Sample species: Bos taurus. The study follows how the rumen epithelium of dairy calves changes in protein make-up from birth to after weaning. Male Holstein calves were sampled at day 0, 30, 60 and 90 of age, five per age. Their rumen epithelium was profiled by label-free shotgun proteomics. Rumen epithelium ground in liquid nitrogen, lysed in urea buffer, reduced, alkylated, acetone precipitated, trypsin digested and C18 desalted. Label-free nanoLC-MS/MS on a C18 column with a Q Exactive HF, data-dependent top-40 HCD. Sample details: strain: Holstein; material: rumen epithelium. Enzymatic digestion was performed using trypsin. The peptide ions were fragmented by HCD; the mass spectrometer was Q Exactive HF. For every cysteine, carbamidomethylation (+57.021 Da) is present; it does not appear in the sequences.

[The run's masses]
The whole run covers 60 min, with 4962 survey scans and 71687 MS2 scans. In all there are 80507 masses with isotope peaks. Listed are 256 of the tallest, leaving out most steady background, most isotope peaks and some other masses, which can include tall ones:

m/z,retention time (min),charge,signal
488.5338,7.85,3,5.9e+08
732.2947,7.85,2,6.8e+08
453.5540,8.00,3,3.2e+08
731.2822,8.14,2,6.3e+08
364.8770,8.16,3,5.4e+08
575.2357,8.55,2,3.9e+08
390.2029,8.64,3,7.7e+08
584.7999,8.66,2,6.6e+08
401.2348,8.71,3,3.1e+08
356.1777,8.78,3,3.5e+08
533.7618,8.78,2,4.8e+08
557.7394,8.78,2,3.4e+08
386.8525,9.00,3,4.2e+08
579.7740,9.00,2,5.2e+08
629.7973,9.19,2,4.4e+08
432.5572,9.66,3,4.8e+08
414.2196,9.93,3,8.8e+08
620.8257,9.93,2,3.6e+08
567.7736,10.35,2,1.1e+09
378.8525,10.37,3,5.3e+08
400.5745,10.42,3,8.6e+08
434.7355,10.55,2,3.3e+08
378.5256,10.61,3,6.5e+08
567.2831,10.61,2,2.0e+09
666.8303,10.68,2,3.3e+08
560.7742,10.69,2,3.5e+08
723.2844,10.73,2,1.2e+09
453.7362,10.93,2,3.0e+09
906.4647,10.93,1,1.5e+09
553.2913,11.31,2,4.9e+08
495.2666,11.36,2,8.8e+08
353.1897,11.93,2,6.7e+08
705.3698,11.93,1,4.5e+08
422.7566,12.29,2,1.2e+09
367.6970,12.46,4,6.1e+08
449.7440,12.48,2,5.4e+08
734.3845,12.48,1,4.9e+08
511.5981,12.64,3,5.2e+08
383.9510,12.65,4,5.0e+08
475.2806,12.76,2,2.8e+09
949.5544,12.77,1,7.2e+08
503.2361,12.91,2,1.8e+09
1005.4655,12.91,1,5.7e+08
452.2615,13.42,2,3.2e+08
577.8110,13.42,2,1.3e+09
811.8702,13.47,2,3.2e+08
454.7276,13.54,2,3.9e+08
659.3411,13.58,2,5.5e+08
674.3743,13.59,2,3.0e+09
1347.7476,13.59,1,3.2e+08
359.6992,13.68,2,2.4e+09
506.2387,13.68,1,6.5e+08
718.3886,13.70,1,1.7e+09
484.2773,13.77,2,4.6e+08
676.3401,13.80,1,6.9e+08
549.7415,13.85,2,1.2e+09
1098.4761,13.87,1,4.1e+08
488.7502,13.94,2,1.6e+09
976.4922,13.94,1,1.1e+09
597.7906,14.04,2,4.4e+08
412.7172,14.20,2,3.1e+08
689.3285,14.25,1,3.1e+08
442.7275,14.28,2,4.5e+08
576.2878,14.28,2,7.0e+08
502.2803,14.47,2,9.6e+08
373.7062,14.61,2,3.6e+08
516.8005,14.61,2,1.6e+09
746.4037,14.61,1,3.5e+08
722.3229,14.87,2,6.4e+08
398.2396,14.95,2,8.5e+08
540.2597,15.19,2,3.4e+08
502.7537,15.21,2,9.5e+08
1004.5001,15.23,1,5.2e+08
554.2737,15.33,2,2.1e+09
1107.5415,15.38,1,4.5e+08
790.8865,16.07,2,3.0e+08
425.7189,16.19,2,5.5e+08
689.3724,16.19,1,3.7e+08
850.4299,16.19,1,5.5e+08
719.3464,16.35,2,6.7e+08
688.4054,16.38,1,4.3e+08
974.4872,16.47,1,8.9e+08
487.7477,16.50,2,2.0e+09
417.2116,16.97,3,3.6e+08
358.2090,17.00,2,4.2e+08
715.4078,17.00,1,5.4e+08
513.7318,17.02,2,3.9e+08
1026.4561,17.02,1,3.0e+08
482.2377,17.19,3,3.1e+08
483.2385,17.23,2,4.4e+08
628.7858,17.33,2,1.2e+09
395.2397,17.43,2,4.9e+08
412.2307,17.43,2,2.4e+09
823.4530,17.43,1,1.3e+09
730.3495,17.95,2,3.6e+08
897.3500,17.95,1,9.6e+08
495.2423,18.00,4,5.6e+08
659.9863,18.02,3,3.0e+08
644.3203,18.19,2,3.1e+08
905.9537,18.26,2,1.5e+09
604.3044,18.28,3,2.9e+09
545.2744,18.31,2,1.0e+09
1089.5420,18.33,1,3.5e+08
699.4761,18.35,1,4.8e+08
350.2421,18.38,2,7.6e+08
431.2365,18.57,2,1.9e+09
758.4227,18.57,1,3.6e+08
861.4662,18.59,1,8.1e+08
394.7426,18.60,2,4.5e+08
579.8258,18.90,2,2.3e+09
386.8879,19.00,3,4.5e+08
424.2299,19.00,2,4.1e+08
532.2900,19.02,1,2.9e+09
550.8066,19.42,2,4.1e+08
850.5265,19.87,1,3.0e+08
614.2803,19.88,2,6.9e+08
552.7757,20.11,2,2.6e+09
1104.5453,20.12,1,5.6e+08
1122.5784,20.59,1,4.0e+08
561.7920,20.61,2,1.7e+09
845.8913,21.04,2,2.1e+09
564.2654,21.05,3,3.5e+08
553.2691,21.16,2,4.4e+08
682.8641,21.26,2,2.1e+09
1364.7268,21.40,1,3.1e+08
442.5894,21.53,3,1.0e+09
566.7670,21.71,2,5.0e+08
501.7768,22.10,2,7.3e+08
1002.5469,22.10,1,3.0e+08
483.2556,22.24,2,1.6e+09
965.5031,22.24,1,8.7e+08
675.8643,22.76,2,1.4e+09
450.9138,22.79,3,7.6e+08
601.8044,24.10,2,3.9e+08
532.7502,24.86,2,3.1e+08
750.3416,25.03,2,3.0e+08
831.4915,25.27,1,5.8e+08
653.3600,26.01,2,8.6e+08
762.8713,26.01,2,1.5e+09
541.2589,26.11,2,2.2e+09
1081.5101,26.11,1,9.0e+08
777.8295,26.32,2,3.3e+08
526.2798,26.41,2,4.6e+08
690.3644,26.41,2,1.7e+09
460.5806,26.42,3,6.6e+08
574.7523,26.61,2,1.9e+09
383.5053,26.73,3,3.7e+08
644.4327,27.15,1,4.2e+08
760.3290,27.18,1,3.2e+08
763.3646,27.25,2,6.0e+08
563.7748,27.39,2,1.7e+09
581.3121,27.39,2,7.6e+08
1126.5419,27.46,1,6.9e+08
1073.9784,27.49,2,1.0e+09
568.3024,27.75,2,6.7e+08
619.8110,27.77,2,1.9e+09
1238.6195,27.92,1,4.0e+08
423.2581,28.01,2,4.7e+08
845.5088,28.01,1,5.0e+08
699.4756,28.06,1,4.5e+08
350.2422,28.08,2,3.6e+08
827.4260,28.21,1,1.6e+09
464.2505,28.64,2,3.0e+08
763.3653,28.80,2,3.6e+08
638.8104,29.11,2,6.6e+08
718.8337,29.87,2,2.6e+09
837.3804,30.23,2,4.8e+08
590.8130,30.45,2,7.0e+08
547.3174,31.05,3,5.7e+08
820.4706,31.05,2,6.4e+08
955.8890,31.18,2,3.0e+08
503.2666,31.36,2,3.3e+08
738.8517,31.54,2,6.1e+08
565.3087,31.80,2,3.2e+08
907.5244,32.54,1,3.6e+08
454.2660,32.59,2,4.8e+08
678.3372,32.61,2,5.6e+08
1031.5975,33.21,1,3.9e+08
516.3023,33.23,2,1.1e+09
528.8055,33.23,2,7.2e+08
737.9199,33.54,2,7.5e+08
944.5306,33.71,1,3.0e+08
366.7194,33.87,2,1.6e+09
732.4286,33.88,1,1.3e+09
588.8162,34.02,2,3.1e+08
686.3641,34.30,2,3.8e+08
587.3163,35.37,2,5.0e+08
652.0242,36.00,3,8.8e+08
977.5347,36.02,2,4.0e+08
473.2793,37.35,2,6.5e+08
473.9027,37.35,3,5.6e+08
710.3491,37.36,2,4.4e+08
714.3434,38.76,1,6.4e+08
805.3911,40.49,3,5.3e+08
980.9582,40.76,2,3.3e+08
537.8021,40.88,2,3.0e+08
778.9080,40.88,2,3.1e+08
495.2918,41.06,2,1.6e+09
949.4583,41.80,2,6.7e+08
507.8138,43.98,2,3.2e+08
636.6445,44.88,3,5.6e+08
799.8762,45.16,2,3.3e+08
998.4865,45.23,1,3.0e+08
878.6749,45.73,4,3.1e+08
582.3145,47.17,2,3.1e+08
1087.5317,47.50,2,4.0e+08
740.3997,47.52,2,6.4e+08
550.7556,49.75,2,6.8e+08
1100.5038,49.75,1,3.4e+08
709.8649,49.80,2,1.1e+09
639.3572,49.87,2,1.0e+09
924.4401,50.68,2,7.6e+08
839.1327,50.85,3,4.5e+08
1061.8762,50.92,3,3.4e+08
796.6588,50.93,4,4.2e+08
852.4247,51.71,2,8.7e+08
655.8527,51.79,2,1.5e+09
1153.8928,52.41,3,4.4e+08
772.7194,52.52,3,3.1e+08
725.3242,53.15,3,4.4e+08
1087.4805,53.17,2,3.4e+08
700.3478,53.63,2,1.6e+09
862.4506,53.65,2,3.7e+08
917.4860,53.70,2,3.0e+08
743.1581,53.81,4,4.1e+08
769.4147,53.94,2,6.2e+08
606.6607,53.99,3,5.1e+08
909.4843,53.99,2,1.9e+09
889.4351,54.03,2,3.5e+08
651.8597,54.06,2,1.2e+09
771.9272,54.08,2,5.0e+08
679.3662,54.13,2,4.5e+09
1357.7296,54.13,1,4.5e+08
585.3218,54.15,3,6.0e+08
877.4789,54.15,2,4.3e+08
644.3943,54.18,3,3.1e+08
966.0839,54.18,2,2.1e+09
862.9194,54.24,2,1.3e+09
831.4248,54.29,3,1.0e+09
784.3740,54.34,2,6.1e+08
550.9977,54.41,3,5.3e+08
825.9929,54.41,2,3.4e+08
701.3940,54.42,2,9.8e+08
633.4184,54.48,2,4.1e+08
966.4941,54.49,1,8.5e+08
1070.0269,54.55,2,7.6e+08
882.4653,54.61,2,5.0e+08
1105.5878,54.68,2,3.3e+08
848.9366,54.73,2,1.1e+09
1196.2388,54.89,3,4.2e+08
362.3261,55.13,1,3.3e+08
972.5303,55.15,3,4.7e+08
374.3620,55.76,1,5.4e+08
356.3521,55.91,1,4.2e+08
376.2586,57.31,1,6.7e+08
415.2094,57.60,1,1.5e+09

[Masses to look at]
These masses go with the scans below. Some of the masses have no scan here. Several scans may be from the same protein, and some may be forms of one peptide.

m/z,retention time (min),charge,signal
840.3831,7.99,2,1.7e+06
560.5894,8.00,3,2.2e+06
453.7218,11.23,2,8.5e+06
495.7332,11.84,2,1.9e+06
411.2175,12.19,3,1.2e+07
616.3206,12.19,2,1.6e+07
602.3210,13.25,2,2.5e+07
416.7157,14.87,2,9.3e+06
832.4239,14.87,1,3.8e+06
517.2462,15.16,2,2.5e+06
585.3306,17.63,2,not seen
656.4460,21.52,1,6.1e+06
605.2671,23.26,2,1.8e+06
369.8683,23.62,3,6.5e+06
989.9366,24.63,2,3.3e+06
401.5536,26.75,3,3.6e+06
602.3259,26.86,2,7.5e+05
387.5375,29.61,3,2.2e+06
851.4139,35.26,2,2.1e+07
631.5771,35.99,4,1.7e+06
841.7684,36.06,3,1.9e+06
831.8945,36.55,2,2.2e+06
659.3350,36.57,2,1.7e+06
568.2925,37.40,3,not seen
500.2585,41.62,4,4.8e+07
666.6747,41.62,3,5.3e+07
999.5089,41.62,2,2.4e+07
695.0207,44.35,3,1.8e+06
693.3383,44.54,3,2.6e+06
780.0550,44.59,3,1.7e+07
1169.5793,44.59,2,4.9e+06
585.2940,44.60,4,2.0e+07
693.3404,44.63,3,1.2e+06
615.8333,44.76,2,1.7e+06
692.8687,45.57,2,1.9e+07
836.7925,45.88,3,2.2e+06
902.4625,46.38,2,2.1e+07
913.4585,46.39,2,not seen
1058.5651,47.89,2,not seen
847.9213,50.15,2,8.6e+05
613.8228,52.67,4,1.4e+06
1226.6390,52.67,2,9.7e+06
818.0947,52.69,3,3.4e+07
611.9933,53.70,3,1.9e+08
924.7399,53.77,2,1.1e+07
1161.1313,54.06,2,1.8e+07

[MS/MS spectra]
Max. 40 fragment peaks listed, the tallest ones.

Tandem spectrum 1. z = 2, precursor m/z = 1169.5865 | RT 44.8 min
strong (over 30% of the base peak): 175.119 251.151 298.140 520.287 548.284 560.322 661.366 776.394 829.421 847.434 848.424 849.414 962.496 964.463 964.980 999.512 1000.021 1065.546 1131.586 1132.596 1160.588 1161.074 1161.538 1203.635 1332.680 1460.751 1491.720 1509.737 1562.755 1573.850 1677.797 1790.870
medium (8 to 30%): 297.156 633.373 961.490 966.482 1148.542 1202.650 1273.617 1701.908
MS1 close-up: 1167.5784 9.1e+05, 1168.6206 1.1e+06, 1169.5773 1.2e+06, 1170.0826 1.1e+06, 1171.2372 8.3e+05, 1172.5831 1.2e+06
ID: APEIHLDAPDVDVHGPDWNLK
Confidence in the match: 99%
From: AHNAK nucleoprotein (AHNAK, A0A3Q1NE82)
Peak identities: y13 = 1491.720; y7 = 829.421; b5 = 548.284; b7 = 776.394; y15 = 1677.797; b6 = 661.366; y14 = 1562.755; b8 = 847.434; p-H2O²⁺ = 1160.588; y9 = 1065.546; y17²⁺ = 964.463; y16 = 1790.870; b3 = 298.140; p-NH3²⁺ = 1161.074; a5 = 520.287; y4 = 560.322; internal-IH = 251.151; b14 = 1509.737; y8 = 966.482; b12 = 1273.617; a6 = 633.373

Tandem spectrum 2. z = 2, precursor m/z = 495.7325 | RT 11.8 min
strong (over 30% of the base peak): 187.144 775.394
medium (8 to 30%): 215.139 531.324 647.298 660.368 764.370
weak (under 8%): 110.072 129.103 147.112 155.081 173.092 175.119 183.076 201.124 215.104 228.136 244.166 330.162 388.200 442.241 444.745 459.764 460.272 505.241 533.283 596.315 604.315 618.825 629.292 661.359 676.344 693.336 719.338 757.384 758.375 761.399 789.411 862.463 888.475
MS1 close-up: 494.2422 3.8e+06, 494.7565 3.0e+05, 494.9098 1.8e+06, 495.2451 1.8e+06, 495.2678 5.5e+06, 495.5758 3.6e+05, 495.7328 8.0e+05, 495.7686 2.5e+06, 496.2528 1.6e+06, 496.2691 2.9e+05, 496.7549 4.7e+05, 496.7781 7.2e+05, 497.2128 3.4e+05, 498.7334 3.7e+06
ID: GDVDVTCPK
Confidence in the match: 90%
From: AHNAK nucleoprotein (AHNAK, A0A3Q1NE82)
Peak identities: y6 = 719.338; y2 = 244.166; y1-H2O = 129.103; y4 = 505.241; y1 = 147.112; y5 = 604.315
Likely also present: TIDELRDK [z=2] - b2 = 215.139; b3 = 330.162; y4 = 531.324; y5 = 660.368; y6 = 775.394; y7 = 888.475

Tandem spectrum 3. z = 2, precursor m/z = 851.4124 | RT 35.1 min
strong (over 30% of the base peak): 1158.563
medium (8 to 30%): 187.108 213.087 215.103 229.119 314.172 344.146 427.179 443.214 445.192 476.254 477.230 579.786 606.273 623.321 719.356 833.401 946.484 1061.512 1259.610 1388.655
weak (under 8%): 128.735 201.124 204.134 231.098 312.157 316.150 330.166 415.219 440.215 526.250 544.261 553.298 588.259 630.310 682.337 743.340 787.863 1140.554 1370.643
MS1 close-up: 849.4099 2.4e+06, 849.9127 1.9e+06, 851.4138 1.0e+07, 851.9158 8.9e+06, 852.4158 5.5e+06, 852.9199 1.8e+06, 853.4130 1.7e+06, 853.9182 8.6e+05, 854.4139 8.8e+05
ID: VDVETPDINIEGSEGK
Confidence in the match: 99%
From: AHNAK nucleoprotein (AHNAK, A0A3Q1NE82)
Peak identities: y11 = 1158.563; b2 = 215.103; y12 = 1259.610; y8 = 833.401; y6 = 606.273; internal-VE = 229.119; b3 = 314.172; y5 = 477.230; a2 = 187.108; y13 = 1388.655; y9 = 946.484; y11²⁺ = 579.786; internal-PD = 213.087; internal-DVET = 445.192; y10 = 1061.512; y7 = 719.356; b4 = 443.214; internal-DVE = 344.146; internal-VET-H2O = 312.157; internal-VET = 330.166; internal-PDIN = 440.215; internal-VE-CO = 201.124; y12²⁺ = 630.310; y13-H2O = 1370.643; y2 = 204.134; b5 = 544.261; b5-H2O = 526.250; y11-H2O = 1140.554; a4 = 415.219; internal-PDINI = 553.298; y3-NH3 = 316.150; internal-ET = 231.098; internal-PDINIE = 682.337; y6-H2O = 588.259

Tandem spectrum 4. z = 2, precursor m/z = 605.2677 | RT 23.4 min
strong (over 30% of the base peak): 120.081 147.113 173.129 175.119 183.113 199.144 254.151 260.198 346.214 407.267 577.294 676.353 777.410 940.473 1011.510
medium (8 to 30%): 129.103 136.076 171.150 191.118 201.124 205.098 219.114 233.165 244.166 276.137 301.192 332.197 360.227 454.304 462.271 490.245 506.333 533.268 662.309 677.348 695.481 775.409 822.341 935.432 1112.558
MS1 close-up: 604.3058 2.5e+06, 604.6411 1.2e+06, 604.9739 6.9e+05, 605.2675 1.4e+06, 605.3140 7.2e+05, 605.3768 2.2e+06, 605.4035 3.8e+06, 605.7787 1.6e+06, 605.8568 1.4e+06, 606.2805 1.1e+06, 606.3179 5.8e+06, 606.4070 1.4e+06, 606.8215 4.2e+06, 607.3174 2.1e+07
ID: GDM(+15.99)DVSVPSMR
Confidence in the match: 90%
From: AHNAK nucleoprotein (AHNAK, A0A3Q1NE82)
Peak identities: y6 = 676.353; y1 = 175.119; y4 = 490.245; y7 = 775.409

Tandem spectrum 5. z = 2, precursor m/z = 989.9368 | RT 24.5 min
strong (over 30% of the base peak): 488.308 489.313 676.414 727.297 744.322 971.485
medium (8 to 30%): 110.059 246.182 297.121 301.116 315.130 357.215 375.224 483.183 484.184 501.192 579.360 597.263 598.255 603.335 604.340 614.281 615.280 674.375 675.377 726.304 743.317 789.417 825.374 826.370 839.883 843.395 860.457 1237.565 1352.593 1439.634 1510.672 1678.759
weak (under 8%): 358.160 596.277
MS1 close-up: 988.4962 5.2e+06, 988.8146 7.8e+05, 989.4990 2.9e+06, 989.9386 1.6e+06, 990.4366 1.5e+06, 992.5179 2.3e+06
ID: GDQPAASDSDDDEPPPLPR
Confidence in the match: 90%
From: Membrane-associated progesterone receptor component 1 (PGRMC1, Q17QC0)
Peak identities: y6 = 676.414; y13 = 1439.634; y14 = 1510.672; b3 = 301.116; y16²⁺ = 839.883; y16 = 1678.759; y5 = 579.360; y12 = 1352.593; y11 = 1237.565

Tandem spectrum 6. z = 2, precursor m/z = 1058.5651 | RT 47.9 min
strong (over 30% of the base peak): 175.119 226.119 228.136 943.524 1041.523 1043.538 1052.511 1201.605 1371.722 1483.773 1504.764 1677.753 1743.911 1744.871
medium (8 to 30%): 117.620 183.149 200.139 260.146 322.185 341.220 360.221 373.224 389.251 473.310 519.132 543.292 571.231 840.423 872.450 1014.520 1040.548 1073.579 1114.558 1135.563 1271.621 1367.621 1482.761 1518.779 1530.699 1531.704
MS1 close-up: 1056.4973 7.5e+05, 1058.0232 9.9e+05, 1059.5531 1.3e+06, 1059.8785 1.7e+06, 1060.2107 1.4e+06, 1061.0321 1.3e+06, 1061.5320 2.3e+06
ID: MKLPQFGISAPGSDVDINVK
Confidence in the match: 90%
From: AHNAK nucleoprotein (AHNAK, A0A3Q1NE82)
Peak identities: y10 = 1043.538; y12 = 1201.605; internal-APG = 226.119; y14 = 1371.722; y17 = 1743.911; y11 = 1114.558; b3 = 373.224; y17²⁺ = 872.450; y15 = 1518.779; y4 = 473.310; b10 = 1073.579; b2 = 260.146; y3 = 360.221; internal-PQFGI = 543.292

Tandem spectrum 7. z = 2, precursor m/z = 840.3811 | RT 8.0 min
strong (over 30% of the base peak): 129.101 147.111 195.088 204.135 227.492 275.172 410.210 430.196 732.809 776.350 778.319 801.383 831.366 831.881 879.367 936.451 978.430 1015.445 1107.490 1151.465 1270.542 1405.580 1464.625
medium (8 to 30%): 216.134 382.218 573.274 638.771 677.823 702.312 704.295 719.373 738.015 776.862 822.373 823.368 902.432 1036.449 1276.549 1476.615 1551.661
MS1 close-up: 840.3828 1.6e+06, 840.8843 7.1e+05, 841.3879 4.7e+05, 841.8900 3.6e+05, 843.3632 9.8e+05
ID: SKGHYEVTGSDDEAGK
Confidence in the match: 99%
From: AHNAK nucleoprotein (AHNAK, A0A3Q1NE82)
Peak identities: y12 = 1270.542; y9 = 879.367; y3 = 275.172; y10 = 978.430; y2 = 204.135; y1-H2O = 129.101; y11 = 1107.490; y8 = 778.319; p-H2O²⁺ = 831.366; b4 = 410.210; internal-GH = 195.088; y14 = 1464.625; b7 = 801.383; b13 = 1405.580; y1 = 147.111; y14²⁺ = 732.809; b14 = 1476.615; b5 = 573.274; b6 = 702.312; b12 = 1276.549; b2 = 216.134; b8 = 902.432; a4 = 382.218; b12²⁺ = 638.771; y13²⁺ = 704.295

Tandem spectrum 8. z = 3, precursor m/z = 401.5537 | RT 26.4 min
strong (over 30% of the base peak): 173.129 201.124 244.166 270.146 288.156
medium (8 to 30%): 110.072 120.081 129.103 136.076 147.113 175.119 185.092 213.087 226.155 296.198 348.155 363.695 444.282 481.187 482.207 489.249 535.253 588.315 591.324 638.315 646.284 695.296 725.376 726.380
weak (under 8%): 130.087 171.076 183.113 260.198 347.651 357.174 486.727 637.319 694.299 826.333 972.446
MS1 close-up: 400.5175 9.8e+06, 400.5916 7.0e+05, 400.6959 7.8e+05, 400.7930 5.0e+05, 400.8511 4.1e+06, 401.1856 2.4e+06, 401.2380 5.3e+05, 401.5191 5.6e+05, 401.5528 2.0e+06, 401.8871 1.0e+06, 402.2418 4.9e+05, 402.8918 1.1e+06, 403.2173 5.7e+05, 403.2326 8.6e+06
ID: MKGDVDISLPK
Confidence in the match: 90%
From: AHNAK nucleoprotein (AHNAK, A0A3Q1NE82)
Peak identities: y2 = 244.166; y1 = 147.113; y1-H2O = 129.103; y2-H2O = 226.155; y4 = 444.282; b6 = 646.284; y1-NH3 = 130.087

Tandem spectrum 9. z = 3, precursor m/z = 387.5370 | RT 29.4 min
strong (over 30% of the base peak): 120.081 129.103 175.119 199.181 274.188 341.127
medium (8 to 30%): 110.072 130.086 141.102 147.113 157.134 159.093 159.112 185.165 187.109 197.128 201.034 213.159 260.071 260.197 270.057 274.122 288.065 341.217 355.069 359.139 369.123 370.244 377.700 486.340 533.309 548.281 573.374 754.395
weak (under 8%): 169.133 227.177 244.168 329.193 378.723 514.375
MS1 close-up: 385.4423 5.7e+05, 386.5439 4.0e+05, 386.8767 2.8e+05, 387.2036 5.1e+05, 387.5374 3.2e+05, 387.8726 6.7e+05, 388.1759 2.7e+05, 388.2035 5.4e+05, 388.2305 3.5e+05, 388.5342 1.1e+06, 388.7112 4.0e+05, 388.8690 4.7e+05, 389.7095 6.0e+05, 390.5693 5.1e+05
ID: FKMPEMHLK
Confidence in the match: 90%
From: AHNAK nucleoprotein (AHNAK, A0A3Q1NE82)
Peak identities: imm F = 120.081; y1-H2O = 129.103; y1 = 147.113; imm H = 110.072; y2 = 260.197; y6 = 754.395; y1-NH3 = 130.086; y6²⁺ = 377.700

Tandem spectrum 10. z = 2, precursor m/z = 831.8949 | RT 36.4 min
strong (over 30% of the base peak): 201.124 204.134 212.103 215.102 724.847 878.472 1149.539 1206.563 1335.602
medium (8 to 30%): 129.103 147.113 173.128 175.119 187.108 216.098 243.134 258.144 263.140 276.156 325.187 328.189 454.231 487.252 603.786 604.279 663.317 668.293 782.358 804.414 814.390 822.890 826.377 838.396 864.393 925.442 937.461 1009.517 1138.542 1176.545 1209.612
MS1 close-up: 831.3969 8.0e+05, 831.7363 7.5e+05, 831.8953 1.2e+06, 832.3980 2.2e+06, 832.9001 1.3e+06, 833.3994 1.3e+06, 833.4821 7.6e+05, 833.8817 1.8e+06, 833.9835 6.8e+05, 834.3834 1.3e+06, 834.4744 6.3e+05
ID: VDIEGPDVSLEGPEGK + a sodium ion in place of a proton (+21.982 Da) (site open)
Confidence in the match: 90%
From: AHNAK nucleoprotein (AHNAK, A0A3Q1NE82)
Peak identities: y12 = 1206.563; y13 = 1335.602; y14²⁺ = 724.847; y2 = 204.134; y11 = 1149.539; internal-SL = 201.124; b2 = 215.102; y5 = 487.252; y15²⁺ = 782.358; internal-SL-CO = 173.128; y1-H2O = 129.103; y12²⁺ = 603.786; y1 = 147.113; y9 = 937.461; b11 = 1176.545; b3 = 328.189; y8 = 838.396; p-H2O²⁺ = 822.890; a2 = 187.108; internal-IE = 243.134

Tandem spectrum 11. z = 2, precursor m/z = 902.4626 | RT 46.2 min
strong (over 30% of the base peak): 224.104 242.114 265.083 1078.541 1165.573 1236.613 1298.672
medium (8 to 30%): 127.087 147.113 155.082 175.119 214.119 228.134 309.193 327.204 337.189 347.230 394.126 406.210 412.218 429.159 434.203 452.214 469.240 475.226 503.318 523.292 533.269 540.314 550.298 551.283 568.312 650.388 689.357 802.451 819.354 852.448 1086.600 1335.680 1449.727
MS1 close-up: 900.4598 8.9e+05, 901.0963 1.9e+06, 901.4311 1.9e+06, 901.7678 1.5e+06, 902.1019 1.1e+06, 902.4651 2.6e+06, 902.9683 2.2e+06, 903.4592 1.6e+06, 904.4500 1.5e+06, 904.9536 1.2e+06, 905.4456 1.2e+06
ID: GPSLNVASPESDFGVSLK
Confidence in the match: 99%
From: AHNAK nucleoprotein (AHNAK, A0A3Q1NE82)
Peak identities: y12 = 1236.613; y10 = 1078.541; y11 = 1165.573; b3 = 242.114; b3-H2O = 224.104; y14 = 1449.727; b6-NH3 = 551.283; y13 = 1335.680; y6 = 650.388; b5-NH3 = 452.214; a6 = 540.314; y5 = 503.318; internal-LNV = 327.204; y3 = 347.230; b2 = 155.082; y8 = 852.448; b6 = 568.312; b5 = 469.240; b4-H2O = 337.189; a3 = 214.119; internal-PESD = 429.159; internal-LN = 228.134; a2 = 127.087; internal-PSLN = 412.218; b6-H2O = 550.298; y1 = 147.113

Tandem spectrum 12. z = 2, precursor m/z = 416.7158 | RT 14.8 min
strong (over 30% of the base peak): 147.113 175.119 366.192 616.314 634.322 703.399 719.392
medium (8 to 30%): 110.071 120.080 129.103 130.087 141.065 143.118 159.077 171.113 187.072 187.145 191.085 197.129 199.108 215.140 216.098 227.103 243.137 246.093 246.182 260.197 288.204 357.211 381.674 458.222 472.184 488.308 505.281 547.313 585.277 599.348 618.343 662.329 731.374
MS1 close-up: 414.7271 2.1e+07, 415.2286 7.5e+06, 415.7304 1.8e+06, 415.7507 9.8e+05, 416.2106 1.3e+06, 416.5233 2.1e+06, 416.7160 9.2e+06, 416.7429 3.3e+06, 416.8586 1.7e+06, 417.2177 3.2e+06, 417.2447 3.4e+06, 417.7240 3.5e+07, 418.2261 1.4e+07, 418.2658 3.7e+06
ID: TPEMNIK
Confidence in the match: 99%
From: AHNAK nucleoprotein (AHNAK, A0A3Q1NE82)
Peak identities: y6²⁺ = 366.192; y5 = 634.322; y1 = 147.113; y5-H2O = 616.314; y1-H2O = 129.103; y4 = 505.281; y6 = 731.374; b2 = 199.108; a2 = 171.113; internal-PEMN = 472.184; y2 = 260.197; y1-NH3 = 130.087; internal-PE = 227.103; internal-MN = 246.093; y3-NH3 = 357.211

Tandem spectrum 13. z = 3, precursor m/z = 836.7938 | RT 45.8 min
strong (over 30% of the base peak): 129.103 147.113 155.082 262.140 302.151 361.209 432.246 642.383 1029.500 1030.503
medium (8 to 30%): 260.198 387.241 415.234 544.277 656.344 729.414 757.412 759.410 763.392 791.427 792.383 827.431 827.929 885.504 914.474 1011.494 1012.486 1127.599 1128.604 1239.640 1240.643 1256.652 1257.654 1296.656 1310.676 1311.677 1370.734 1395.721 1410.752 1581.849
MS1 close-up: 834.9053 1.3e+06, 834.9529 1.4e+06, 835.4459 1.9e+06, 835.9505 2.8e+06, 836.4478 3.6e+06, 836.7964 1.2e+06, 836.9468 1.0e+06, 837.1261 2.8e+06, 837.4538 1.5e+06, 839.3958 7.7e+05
ID: VKGEVDVSLPNVEGDLKGPSLDIK
Confidence in the match: 60%
From: AHNAK nucleoprotein (AHNAK, A0A3Q1NE82), if the peptide is right
Peak identities: y1-H2O = 129.103; y1 = 147.113; y15 = 1581.849; y7 = 729.414; y15²⁺ = 791.427; y2 = 260.198

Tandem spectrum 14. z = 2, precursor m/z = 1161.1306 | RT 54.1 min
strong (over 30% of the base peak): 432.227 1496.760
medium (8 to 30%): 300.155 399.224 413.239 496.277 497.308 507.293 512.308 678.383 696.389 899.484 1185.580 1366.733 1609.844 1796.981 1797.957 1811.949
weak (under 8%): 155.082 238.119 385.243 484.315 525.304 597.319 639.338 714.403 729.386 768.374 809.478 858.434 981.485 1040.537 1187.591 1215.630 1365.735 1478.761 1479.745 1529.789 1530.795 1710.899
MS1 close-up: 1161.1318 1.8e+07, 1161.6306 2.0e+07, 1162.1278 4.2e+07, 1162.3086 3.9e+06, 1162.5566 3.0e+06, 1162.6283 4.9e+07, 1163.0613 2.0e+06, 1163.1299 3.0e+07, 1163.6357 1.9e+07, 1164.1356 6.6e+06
ID: GPTVGLPGISVQGLEGSLQVPGMK
Confidence in the match: 60%
From: AHNAK nucleoprotein (AHNAK, A0A3Q1NE82), if the peptide is right
Peak identities: y4 = 432.227; b6-H2O = 507.293; y18 = 1796.981; a6 = 497.308; y15 iso1 = 1530.795; b3-H2O = 238.119; b2 = 155.082; b6 = 525.304; y12 = 1215.630; y15 = 1529.789

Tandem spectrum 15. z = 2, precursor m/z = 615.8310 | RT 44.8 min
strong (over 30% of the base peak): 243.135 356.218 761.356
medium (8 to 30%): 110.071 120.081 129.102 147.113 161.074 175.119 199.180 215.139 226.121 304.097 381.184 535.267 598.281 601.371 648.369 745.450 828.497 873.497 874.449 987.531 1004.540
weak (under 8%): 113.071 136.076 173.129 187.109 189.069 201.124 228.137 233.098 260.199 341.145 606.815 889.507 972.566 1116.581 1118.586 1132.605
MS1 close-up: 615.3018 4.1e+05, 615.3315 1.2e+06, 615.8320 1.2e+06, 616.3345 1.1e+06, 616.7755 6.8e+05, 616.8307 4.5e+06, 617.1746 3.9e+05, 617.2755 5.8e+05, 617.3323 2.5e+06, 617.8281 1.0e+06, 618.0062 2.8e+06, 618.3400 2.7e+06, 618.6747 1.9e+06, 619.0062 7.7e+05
ID: GMDVNLGGLNLK
Confidence in the match: 90%
From: AHNAK nucleoprotein (AHNAK, A0A3Q1NE82)
Peak identities: y6 = 601.371; b3 = 304.097; y1 = 147.113; y8 = 828.497; a2 = 161.074; y1-H2O = 129.102; b2 = 189.069; y2 = 260.199
Likely also present: LELIPESLCR [z=2] - y1 = 175.119; b2 = 243.135; b3 = 356.218; y4 = 535.267; y7 = 874.449; y8 = 987.531; y9 = 1116.581

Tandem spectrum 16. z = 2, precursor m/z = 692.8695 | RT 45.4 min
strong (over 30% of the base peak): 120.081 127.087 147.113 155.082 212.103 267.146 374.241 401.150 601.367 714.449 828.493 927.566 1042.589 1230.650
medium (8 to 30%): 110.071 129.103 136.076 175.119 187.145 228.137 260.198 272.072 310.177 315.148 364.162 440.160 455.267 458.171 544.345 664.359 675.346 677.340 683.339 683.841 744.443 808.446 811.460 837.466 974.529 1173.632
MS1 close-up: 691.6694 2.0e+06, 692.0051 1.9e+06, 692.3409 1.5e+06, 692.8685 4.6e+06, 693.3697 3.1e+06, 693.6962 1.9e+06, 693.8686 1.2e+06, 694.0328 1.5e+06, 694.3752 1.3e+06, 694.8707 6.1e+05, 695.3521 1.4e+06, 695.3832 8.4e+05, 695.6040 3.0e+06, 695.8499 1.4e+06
Compared with scan 15, this peptide measures about 154.08 Da heavier. Recurring here: scan 15's y1, y2, y6 and y8. Shifted by that mass: that scan's b3 to 458.171 (b5 here).
ID: GPGMDVNLGGLNLK
Confidence in the match: 99%
From: AHNAK nucleoprotein (AHNAK, A0A3Q1NE82)
Peak identities: y10 = 1042.589; y6 = 601.367; y8 = 828.493; b3 = 212.103; y12 = 1230.650; y9 = 927.566; b2 = 155.082; y7 = 714.449; a2 = 127.087; y1 = 147.113; y3 = 374.241; internal-PGMD = 401.150; y1-H2O = 129.103; b5-H2O = 440.160; y11 = 1173.632; y5 = 544.345; b5 = 458.171; y2 = 260.198; y13²⁺ = 664.359; internal-NL = 228.137; y8-NH3 = 811.460

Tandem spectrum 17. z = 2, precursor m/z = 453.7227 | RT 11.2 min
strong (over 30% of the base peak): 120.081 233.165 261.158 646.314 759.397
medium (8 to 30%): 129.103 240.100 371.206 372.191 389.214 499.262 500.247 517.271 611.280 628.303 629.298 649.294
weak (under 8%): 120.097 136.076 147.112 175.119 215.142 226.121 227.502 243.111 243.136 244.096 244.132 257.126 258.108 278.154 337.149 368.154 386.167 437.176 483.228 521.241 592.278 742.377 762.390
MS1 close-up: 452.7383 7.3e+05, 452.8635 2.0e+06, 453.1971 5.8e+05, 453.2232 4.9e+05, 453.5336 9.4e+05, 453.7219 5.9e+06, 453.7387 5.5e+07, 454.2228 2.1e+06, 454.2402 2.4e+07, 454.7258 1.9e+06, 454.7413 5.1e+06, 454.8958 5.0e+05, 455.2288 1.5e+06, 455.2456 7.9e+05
ID: GSLGAGGEMK
Confidence in the match: 90%
From: AHNAK nucleoprotein (AHNAK, A0A3Q1NE82)
Peak identities: y7 = 649.294; b7 = 500.247; b8 = 629.298; y1-H2O = 129.103; b8-H2O = 611.280; y1 = 147.112; y6 = 592.278; y5 = 521.241; y2 = 278.154; y8 = 762.390

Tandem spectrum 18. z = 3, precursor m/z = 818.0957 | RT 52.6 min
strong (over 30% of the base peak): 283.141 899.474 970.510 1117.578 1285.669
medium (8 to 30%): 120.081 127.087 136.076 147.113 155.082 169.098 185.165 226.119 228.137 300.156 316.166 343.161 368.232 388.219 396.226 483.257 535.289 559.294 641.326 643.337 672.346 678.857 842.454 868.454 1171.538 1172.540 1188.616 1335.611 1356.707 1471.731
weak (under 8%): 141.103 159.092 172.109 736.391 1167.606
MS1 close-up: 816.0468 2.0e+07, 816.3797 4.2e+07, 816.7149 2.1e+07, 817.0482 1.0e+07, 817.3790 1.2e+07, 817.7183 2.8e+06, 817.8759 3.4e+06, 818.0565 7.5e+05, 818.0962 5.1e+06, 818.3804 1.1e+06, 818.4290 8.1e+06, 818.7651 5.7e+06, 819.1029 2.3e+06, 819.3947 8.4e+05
ID: GPQLSSALNLDAPAFAGGLHFSGPK
Confidence in the match: 99%
From: AHNAK nucleoprotein (AHNAK, A0A3Q1NE82)
Peak identities: y13 = 1285.669; y9 = 899.474; y10 = 970.510; y11 = 1117.578; b3 = 283.141; y13²⁺ = 643.337; y15 = 1471.731; y14 = 1356.707; internal-AP = 169.098; internal-LN = 228.137; y6 = 672.346; y12 = 1188.616; internal-PQ = 226.119; imm F = 120.081; y5 = 535.289; b4 = 396.226; y8 = 842.454; internal-LDA = 300.156; a4 = 368.232; b2 = 155.082; y11²⁺ = 559.294; y4 = 388.219; a2 = 127.087; internal-NLD = 343.161; b5 = 483.257; internal-PAF = 316.166; b9 = 868.454; b7 = 641.326; y14²⁺ = 678.857; y1 = 147.113; internal-AP-CO = 141.103; b12 = 1167.606

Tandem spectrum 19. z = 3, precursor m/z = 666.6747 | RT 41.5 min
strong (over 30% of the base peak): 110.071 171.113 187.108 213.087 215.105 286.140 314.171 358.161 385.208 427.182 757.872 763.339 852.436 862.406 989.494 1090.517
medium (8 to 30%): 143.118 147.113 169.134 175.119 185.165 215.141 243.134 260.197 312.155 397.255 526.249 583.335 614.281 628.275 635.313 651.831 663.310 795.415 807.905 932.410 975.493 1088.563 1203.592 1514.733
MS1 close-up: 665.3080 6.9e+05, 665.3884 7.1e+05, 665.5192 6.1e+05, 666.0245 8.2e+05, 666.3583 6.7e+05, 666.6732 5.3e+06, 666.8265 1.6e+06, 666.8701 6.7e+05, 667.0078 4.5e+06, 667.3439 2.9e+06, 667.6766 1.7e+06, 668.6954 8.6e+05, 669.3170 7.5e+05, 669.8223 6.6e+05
ID: VDVAVPDVDVHGPDWHLK
Confidence in the match: 99%
From: AHNAK nucleoprotein (AHNAK, A0A3Q1NE82)
Peak identities: y13²⁺ = 757.872; b2 = 215.105; b3 = 314.171; y7 = 852.436; b4 = 385.208; y8 = 989.494; internal-DVA = 286.140; internal-PDVD = 427.182; internal-VA = 171.113; a2 = 187.108; imm H = 110.071; internal-PD = 213.087; y13 = 1514.733; y4 = 583.335; internal-PDVDVH = 663.310; internal-PDVDV = 526.249; internal-VA-CO = 143.118; y2 = 260.197; internal-VPD = 312.155; y11²⁺ = 651.831; y9 = 1088.563; b8 = 795.415; b12 = 1203.592; y1 = 147.113; y3 = 397.255
Likely also present: LEDLVCDVVDR [z=2] - y1 = 175.119; b2 = 243.134; b3 = 358.161; y6 = 763.339; y7 = 862.406; y8 = 975.493; y9 = 1090.517

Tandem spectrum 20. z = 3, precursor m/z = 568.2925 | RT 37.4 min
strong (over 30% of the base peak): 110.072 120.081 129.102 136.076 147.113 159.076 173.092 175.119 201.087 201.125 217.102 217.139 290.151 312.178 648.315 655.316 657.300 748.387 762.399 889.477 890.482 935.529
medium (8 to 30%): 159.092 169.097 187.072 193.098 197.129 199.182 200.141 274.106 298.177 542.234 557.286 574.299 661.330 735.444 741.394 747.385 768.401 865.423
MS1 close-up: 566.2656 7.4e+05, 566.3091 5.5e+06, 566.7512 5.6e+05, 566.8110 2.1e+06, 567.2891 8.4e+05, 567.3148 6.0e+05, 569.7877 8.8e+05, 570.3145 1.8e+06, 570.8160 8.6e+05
ID: VHNLMQLGFSAQEAR selected as M+2
Confidence in the match: 65%
From: Negative regulator of ubiquitin like proteins 1 (NUB1, A0ABI0NXB6), if the peptide is right
Peak identities: imm F = 120.081; imm H = 110.072; y1 = 175.119; b12-NH3²⁺ = 655.316; y6 = 661.330; y8 = 865.423; y5 = 574.299

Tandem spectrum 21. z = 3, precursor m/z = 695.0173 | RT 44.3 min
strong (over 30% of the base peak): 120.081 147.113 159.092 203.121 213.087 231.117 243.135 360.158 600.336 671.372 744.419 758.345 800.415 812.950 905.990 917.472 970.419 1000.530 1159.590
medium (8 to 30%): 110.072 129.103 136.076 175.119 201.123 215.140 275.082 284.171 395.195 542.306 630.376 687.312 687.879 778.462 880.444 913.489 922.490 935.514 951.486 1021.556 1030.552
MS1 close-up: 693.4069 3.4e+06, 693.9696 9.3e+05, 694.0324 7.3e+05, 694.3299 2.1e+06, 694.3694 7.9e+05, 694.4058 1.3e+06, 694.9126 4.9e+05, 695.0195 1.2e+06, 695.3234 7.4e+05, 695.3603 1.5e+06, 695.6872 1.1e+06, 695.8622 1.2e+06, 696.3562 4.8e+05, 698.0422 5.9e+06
ID: CPSVSVGAPDLSLEAPEGGIK
Confidence in the match: 90%
From: AHNAK nucleoprotein (AHNAK, A0A3Q1NE82)
Peak identities: y6 = 600.336; y8 = 800.415; y7 = 671.372; b8 = 758.345; y10 = 1000.530; y1 = 147.113; b10 = 970.419; y9 = 913.489; y1-H2O = 129.103; b7 = 687.312

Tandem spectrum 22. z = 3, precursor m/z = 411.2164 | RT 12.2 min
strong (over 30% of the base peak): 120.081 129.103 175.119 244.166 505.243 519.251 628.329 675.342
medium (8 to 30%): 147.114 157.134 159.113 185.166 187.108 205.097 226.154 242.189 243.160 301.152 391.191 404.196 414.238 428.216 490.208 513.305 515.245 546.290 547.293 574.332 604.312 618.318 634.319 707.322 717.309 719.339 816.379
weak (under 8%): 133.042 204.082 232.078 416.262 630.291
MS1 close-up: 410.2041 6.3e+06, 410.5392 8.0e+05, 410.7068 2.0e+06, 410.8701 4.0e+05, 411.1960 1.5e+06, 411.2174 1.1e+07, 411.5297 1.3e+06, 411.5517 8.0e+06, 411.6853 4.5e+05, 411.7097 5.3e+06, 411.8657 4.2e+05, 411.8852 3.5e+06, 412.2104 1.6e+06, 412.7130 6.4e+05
Relative to scan 2, the neutral mass is about 241.18 Da heavier. Shared peaks include that scan's y1, y2, y4, y5 and y6.
ID: IKGDVDVTCPK
Confidence in the match: 99%
From: AHNAK nucleoprotein (AHNAK, A0A3Q1NE82)
Peak identities: y2 = 244.166; y4 = 505.243; y1-H2O = 129.103; b6 = 628.329; y3 = 404.196; y5 = 604.312; b4 = 414.238; y1 = 147.114; internal-KGD = 301.152; y2-H2O = 226.154; b2 = 242.189; y6 = 719.339; b5 = 513.305; imm C(cam) = 133.042

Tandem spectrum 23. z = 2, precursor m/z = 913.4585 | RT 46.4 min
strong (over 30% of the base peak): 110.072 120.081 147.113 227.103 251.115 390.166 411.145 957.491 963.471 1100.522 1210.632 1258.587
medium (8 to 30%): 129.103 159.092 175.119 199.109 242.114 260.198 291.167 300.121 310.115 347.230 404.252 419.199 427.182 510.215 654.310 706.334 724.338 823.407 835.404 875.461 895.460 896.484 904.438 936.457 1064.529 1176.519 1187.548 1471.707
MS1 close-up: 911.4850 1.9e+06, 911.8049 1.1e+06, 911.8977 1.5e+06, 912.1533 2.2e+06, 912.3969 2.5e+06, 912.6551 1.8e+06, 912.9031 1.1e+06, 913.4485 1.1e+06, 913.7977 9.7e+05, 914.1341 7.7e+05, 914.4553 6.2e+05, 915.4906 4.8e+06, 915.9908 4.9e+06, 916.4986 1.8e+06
Compared with scan 11, this peptide measures about 21.99 Da heavier. Recurring here: scan 11's b3, y1 and y3. Moved by the same mass: scan 11's y10 to 1100.522, y11 to 1187.548, y12 to 1258.587, y14 to 1471.707.
ID: GPSLNVASPESDFGVSLK, carrying a sodium ion in place of a proton (+21.982 Da) at an undetermined site
Confidence in the match: 90%
From: AHNAK nucleoprotein (AHNAK, A0A3Q1NE82)
Peak identities: y12 = 1258.587; y1 = 147.113; imm F = 120.081; y10 = 1100.522; y11 = 1187.548; b12 = 1176.519; y14 = 1471.707; y3 = 347.230; y1-H2O = 129.103; y2 = 260.198; b3 = 242.114

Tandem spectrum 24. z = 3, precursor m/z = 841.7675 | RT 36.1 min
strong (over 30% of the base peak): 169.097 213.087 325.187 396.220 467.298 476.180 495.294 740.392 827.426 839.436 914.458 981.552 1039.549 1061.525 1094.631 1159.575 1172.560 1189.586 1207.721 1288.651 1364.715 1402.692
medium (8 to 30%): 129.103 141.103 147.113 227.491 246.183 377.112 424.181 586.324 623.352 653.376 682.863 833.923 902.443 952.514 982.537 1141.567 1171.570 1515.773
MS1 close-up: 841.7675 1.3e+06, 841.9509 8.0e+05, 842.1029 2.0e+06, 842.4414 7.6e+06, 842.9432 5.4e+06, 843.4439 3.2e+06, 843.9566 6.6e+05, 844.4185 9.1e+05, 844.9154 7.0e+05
ID: IKGGMDVSGGVSAPDISLGEGHVNVK
Confidence in the match: 90%
From: AHNAK nucleoprotein (AHNAK, A0A3Q1NE82)
Peak identities: y8 = 839.436; y10 = 1039.549; y13 = 1364.715; b13 = 1159.575; y9 = 952.514; y1-H2O = 129.103; y13²⁺ = 682.863; b18-H2O²⁺ = 833.923; y1 = 147.113; b3-H2O²⁺ = 141.103; b10 = 902.443; y6 = 653.376; y2 = 246.183; y24²⁺ = 1141.567

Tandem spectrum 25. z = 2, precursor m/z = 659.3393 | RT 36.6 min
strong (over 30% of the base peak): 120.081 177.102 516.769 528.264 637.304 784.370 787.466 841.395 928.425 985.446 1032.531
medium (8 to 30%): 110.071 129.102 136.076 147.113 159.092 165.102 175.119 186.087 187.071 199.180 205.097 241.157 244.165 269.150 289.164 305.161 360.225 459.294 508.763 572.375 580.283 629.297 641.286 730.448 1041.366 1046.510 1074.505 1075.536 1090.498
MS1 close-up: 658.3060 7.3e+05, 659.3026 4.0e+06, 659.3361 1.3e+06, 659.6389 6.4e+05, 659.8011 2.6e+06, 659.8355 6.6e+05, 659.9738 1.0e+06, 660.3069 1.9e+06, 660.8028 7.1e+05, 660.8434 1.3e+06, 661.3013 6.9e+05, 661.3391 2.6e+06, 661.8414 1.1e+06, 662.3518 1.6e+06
ID: GEVPEVDVNLPK + a sodium ion in place of a proton (+21.982 Da) (site open)
Confidence in the match: 40%
From: AHNAK nucleoprotein (AHNAK, A0A3Q1NE82), if the peptide is right
Peak identities: y9 = 1032.531; y9²⁺ = 516.769; y2 = 244.165; y1 = 147.113; a10 = 1046.510; b2 = 187.071; y1-H2O = 129.102; b10 = 1074.505

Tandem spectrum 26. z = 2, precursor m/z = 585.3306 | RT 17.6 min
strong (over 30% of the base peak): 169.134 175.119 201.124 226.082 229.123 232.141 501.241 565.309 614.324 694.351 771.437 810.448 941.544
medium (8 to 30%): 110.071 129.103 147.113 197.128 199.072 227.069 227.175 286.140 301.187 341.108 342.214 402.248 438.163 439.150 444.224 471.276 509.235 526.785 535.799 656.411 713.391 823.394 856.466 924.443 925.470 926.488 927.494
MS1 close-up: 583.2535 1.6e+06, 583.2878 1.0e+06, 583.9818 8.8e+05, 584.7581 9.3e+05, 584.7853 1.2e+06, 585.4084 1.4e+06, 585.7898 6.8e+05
ID: VEGLDGGLKGPK
Confidence in the match: 99%
From: AHNAK nucleoprotein (AHNAK, A0A3Q1NE82)
Peak identities: y10 = 941.544; a2 = 201.124; y8 = 771.437; b2 = 229.123; y7 = 656.411; b3 = 286.140; y1-H2O = 129.103; y10²⁺ = 471.276; y1 = 147.113; y11-H2O²⁺ = 526.785; y3 = 301.187; b10 = 926.488; y11²⁺ = 535.799
Likely also present: ENDPVLGPDGR [z=2] - y1 = 175.119; y2 = 232.141; y4 = 444.224; y5 = 501.241; y6 = 614.324; y7 = 713.391; y8 = 810.448; y9 = 925.470

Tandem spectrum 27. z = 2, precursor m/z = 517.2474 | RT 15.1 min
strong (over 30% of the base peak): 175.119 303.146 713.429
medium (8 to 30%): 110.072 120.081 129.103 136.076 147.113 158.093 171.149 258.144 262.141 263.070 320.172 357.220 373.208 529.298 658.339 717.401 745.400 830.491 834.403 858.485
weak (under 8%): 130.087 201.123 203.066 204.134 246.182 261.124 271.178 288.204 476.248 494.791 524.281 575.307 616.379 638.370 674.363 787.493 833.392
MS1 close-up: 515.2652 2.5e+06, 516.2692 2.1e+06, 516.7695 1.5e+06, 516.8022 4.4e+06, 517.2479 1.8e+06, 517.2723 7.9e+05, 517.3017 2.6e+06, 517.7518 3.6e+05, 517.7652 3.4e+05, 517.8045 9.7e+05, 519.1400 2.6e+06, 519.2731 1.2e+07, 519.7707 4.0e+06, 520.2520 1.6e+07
ID: M(+15.99)DIEGPEVK
Confidence in the match: 90%
From: AHNAK nucleoprotein (AHNAK, A0A3Q1NE82)
Peak identities: y1 = 147.113; y6 = 658.339; y5 = 529.298; y1-H2O = 129.103; b2 = 263.070; y2 = 246.182; y1-NH3 = 130.087
Likely also present: YRPGTVALR [z=2] - y1 = 175.119; y2 = 288.204; b2 = 320.172; y6 = 616.379; b6 = 674.363; y7 = 713.429; b7 = 745.400; b8 = 858.485

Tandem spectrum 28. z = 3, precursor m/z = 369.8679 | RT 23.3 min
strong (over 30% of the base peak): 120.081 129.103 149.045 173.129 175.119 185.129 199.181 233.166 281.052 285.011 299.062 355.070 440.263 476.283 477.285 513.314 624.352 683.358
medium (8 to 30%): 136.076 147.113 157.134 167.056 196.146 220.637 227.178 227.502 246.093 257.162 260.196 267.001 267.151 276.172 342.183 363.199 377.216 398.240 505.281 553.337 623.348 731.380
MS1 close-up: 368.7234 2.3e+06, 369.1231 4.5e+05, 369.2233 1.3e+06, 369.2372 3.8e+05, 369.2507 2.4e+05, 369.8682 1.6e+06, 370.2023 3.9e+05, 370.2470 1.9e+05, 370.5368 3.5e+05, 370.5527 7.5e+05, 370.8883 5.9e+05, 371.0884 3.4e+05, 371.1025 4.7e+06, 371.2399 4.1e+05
Relative to scan 12, the neutral mass is about 275.16 Da heavier. Shared peaks include that scan's y1, y2, y4 and y6.
ID: FKTPEMNIK
Confidence in the match: 99%
From: AHNAK nucleoprotein (AHNAK, A0A3Q1NE82)
Peak identities: imm F = 120.081; y1-H2O = 129.103; y1 = 147.113; y4 = 505.281; y2 = 260.196; b2 = 276.172; y6 = 731.380; b3 = 377.216

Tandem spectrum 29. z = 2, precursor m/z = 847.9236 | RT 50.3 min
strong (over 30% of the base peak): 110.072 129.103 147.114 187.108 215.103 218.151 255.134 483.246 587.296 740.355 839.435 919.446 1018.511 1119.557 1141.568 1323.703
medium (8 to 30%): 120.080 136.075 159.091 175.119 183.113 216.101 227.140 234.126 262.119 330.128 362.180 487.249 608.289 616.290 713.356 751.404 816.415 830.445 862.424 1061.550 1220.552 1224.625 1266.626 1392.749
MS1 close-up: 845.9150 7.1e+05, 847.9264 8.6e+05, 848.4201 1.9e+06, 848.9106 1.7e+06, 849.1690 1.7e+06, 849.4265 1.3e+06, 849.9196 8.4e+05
ID: (+26.02)-LDIDAPDISIEGPEGK
Confidence in the match: 35%
From: AHNAK nucleoprotein (AHNAK, A0A3Q1NE82), if the peptide is right
Peak identities: b2 = 255.134; b4 = 483.246; y11 = 1141.568; y2-NH3 = 187.108; y1-H2O = 129.103; y1 = 147.114; a2 = 227.140; y5 = 487.249; y6 = 616.290; b10-H2O = 1061.550; y8 = 816.415

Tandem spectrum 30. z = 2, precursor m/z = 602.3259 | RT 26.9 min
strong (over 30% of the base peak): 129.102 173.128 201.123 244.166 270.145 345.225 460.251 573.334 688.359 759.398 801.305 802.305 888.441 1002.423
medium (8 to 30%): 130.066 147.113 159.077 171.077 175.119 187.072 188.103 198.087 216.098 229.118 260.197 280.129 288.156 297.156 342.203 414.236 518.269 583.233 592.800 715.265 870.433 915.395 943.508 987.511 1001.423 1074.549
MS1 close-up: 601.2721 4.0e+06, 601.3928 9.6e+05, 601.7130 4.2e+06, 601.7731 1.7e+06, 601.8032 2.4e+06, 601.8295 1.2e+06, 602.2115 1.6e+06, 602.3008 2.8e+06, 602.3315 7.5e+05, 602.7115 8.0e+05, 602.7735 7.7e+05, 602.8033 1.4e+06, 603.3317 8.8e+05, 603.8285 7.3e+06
ID: MKGDVDISLPK selected as M+1
Confidence in the match: 70%
From: AHNAK nucleoprotein (AHNAK, A0A3Q1NE82), if the peptide is right
Peak identities: y1-H2O = 129.102; y2 = 244.166; y9 = 943.508; y1 = 147.113

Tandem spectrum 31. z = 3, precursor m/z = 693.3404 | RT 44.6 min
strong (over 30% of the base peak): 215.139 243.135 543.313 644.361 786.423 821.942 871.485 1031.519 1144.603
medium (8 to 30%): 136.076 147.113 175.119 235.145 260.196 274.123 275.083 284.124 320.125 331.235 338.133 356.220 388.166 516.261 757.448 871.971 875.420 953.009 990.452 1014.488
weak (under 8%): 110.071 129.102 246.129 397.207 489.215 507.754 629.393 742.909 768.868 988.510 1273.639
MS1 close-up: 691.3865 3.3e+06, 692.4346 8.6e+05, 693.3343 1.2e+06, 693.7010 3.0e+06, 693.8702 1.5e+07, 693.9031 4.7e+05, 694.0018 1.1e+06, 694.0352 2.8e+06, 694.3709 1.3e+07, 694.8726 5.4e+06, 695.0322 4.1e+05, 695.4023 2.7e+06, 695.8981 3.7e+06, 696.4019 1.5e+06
ID: VDIDVPDVDVHGPDWHLK with a sodium ion in place of a proton (+21.982 Da); the site is not settled
Confidence in the match: 40%
Lower-ranked matches: LEIYISEGTHSTEEDINK - 5%
From: AHNAK nucleoprotein (AHNAK, A0A3Q1NE82), if the peptide is right
Peak identities for the leading candidate: y1 = 147.113; b9 = 990.452; y2 = 260.196; b8 = 875.420; imm H = 110.071; y1-H2O = 129.102; y13²⁺ = 768.868

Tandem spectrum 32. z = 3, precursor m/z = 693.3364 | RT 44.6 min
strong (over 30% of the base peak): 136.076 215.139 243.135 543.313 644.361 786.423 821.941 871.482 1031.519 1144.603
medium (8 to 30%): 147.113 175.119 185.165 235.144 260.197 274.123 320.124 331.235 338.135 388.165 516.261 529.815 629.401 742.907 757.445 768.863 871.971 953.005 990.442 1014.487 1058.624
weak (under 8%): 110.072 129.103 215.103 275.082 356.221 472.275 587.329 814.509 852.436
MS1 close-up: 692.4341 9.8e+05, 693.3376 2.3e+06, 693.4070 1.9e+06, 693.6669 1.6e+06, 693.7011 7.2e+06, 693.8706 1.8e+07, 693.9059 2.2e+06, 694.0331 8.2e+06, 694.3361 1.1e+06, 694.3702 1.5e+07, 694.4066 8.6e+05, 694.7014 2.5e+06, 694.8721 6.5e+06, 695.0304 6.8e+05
ID: VDIDVPDVDVHGPDWHLK with a sodium ion in place of a proton (+21.982 Da); the site is not settled
Confidence in the match: 40%
From: AHNAK nucleoprotein (AHNAK, A0A3Q1NE82), if the peptide is right
Peak identities: b9 = 990.442; y1 = 147.113; y2 = 260.197; y13²⁺ = 768.863; imm H = 110.072; y7 = 852.436; b2 = 215.103; y1-H2O = 129.103

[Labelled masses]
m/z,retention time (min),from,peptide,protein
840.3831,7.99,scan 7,SKGHYEVTGSDDEAGK,AHNAK
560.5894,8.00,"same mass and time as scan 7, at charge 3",SKGHYEVTGSDDEAGK,AHNAK
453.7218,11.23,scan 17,GSLGAGGEMK,AHNAK
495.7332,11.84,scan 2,GDVDVTCPK,AHNAK
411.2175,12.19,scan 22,IKGDVDVTCPK,AHNAK
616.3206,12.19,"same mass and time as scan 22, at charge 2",IKGDVDVTCPK,AHNAK
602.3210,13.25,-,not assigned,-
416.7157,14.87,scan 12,TPEMNIK,AHNAK
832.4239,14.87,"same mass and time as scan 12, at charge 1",TPEMNIK,AHNAK
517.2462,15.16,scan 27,M(+15.99)DIEGPEVK,AHNAK
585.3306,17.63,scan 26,VEGLDGGLKGPK,AHNAK
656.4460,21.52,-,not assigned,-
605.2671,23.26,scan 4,GDM(+15.99)DVSVPSMR,AHNAK
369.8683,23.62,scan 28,FKTPEMNIK,AHNAK
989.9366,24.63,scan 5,GDQPAASDSDDDEPPPLPR,PGRMC1
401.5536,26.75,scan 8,MKGDVDISLPK,AHNAK
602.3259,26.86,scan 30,MKGDVDISLPK selected as M+1 (uncertain),"AHNAK, if the peptide is right"
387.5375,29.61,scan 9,FKMPEMHLK,AHNAK
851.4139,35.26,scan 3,VDVETPDINIEGSEGK,AHNAK
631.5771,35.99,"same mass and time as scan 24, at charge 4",IKGGMDVSGGVSAPDISLGEGHVNVK,AHNAK
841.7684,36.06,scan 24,IKGGMDVSGGVSAPDISLGEGHVNVK,AHNAK
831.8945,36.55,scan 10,VDIEGPDVSLEGPEGK with a sodium ion in place of a proton (+21.982 Da); the site is not settled,AHNAK
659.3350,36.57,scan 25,"GEVPEVDVNLPK plus a sodium ion in place of a proton (+21.982 Da), site not determined (only a guess)","AHNAK, if the peptide is right"
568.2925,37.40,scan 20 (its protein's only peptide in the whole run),VHNLMQLGFSAQEAR selected as M+2 (uncertain),"NUB1, if the peptide is right (rests on one peptide)"
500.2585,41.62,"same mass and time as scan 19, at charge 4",VDVAVPDVDVHGPDWHLK,AHNAK
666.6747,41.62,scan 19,VDVAVPDVDVHGPDWHLK,AHNAK
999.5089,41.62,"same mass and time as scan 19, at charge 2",VDVAVPDVDVHGPDWHLK,AHNAK
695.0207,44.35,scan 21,CPSVSVGAPDLSLEAPEGGIK,AHNAK
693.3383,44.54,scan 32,VDIDVPDVDVHGPDWHLK with a sodium ion in place of a proton (+21.982 Da) (unlocalised) (only a guess),"AHNAK, if the peptide is right"
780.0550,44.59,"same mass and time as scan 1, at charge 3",APEIHLDAPDVDVHGPDWNLK,AHNAK
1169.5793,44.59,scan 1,APEIHLDAPDVDVHGPDWNLK,AHNAK
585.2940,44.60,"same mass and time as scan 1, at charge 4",APEIHLDAPDVDVHGPDWNLK,AHNAK
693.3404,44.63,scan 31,"VDIDVPDVDVHGPDWHLK, carrying a sodium ion in place of a proton (+21.982 Da) at an undetermined site (only a guess)","AHNAK, if the peptide is right"
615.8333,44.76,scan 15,GMDVNLGGLNLK,AHNAK
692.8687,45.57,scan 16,GPGMDVNLGGLNLK,AHNAK
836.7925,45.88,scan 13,VKGEVDVSLPNVEGDLKGPSLDIK (uncertain),"AHNAK, if the peptide is right"
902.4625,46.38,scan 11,GPSLNVASPESDFGVSLK,AHNAK
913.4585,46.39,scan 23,"GPSLNVASPESDFGVSLK plus a sodium ion in place of a proton (+21.982 Da), site not determined",AHNAK
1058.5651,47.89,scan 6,MKLPQFGISAPGSDVDINVK,AHNAK
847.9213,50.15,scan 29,(+26.02)-LDIDAPDISIEGPEGK (only a guess),"AHNAK, if the peptide is right"
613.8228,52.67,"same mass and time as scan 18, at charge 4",GPQLSSALNLDAPAFAGGLHFSGPK,AHNAK
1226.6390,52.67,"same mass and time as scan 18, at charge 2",GPQLSSALNLDAPAFAGGLHFSGPK,AHNAK
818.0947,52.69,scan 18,GPQLSSALNLDAPAFAGGLHFSGPK,AHNAK
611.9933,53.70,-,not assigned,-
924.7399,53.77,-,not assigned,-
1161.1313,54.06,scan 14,GPTVGLPGISVQGLEGSLQVPGMK (uncertain),"AHNAK, if the peptide is right"

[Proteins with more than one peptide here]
- Scans 1, 2, 3, 4, 6, 7, 8, 9, 10, 11, 12, 15, 16, 17, 18, 19, 21, 22, 23, 24, 26, 27 and 28: 22 peptides of AHNAK nucleoprotein (AHNAK, A0A3Q1NE82). These scans cover residues 2544-2561, 2645-2655, 2854-2869, 3003-3011, 3249-3269, 3306-3326, 3582-3597, 3603-3611, 4141-4151, 5055-5065, 5124-5144, 5148-5167, 5177-5190, 5215-5224, 5295-5312, 5316-5341, 5349-5373 and 5582-5597 of its 5640 residues. Scans 13, 14, 25, 29, 30, 31 and 32 may belong here too.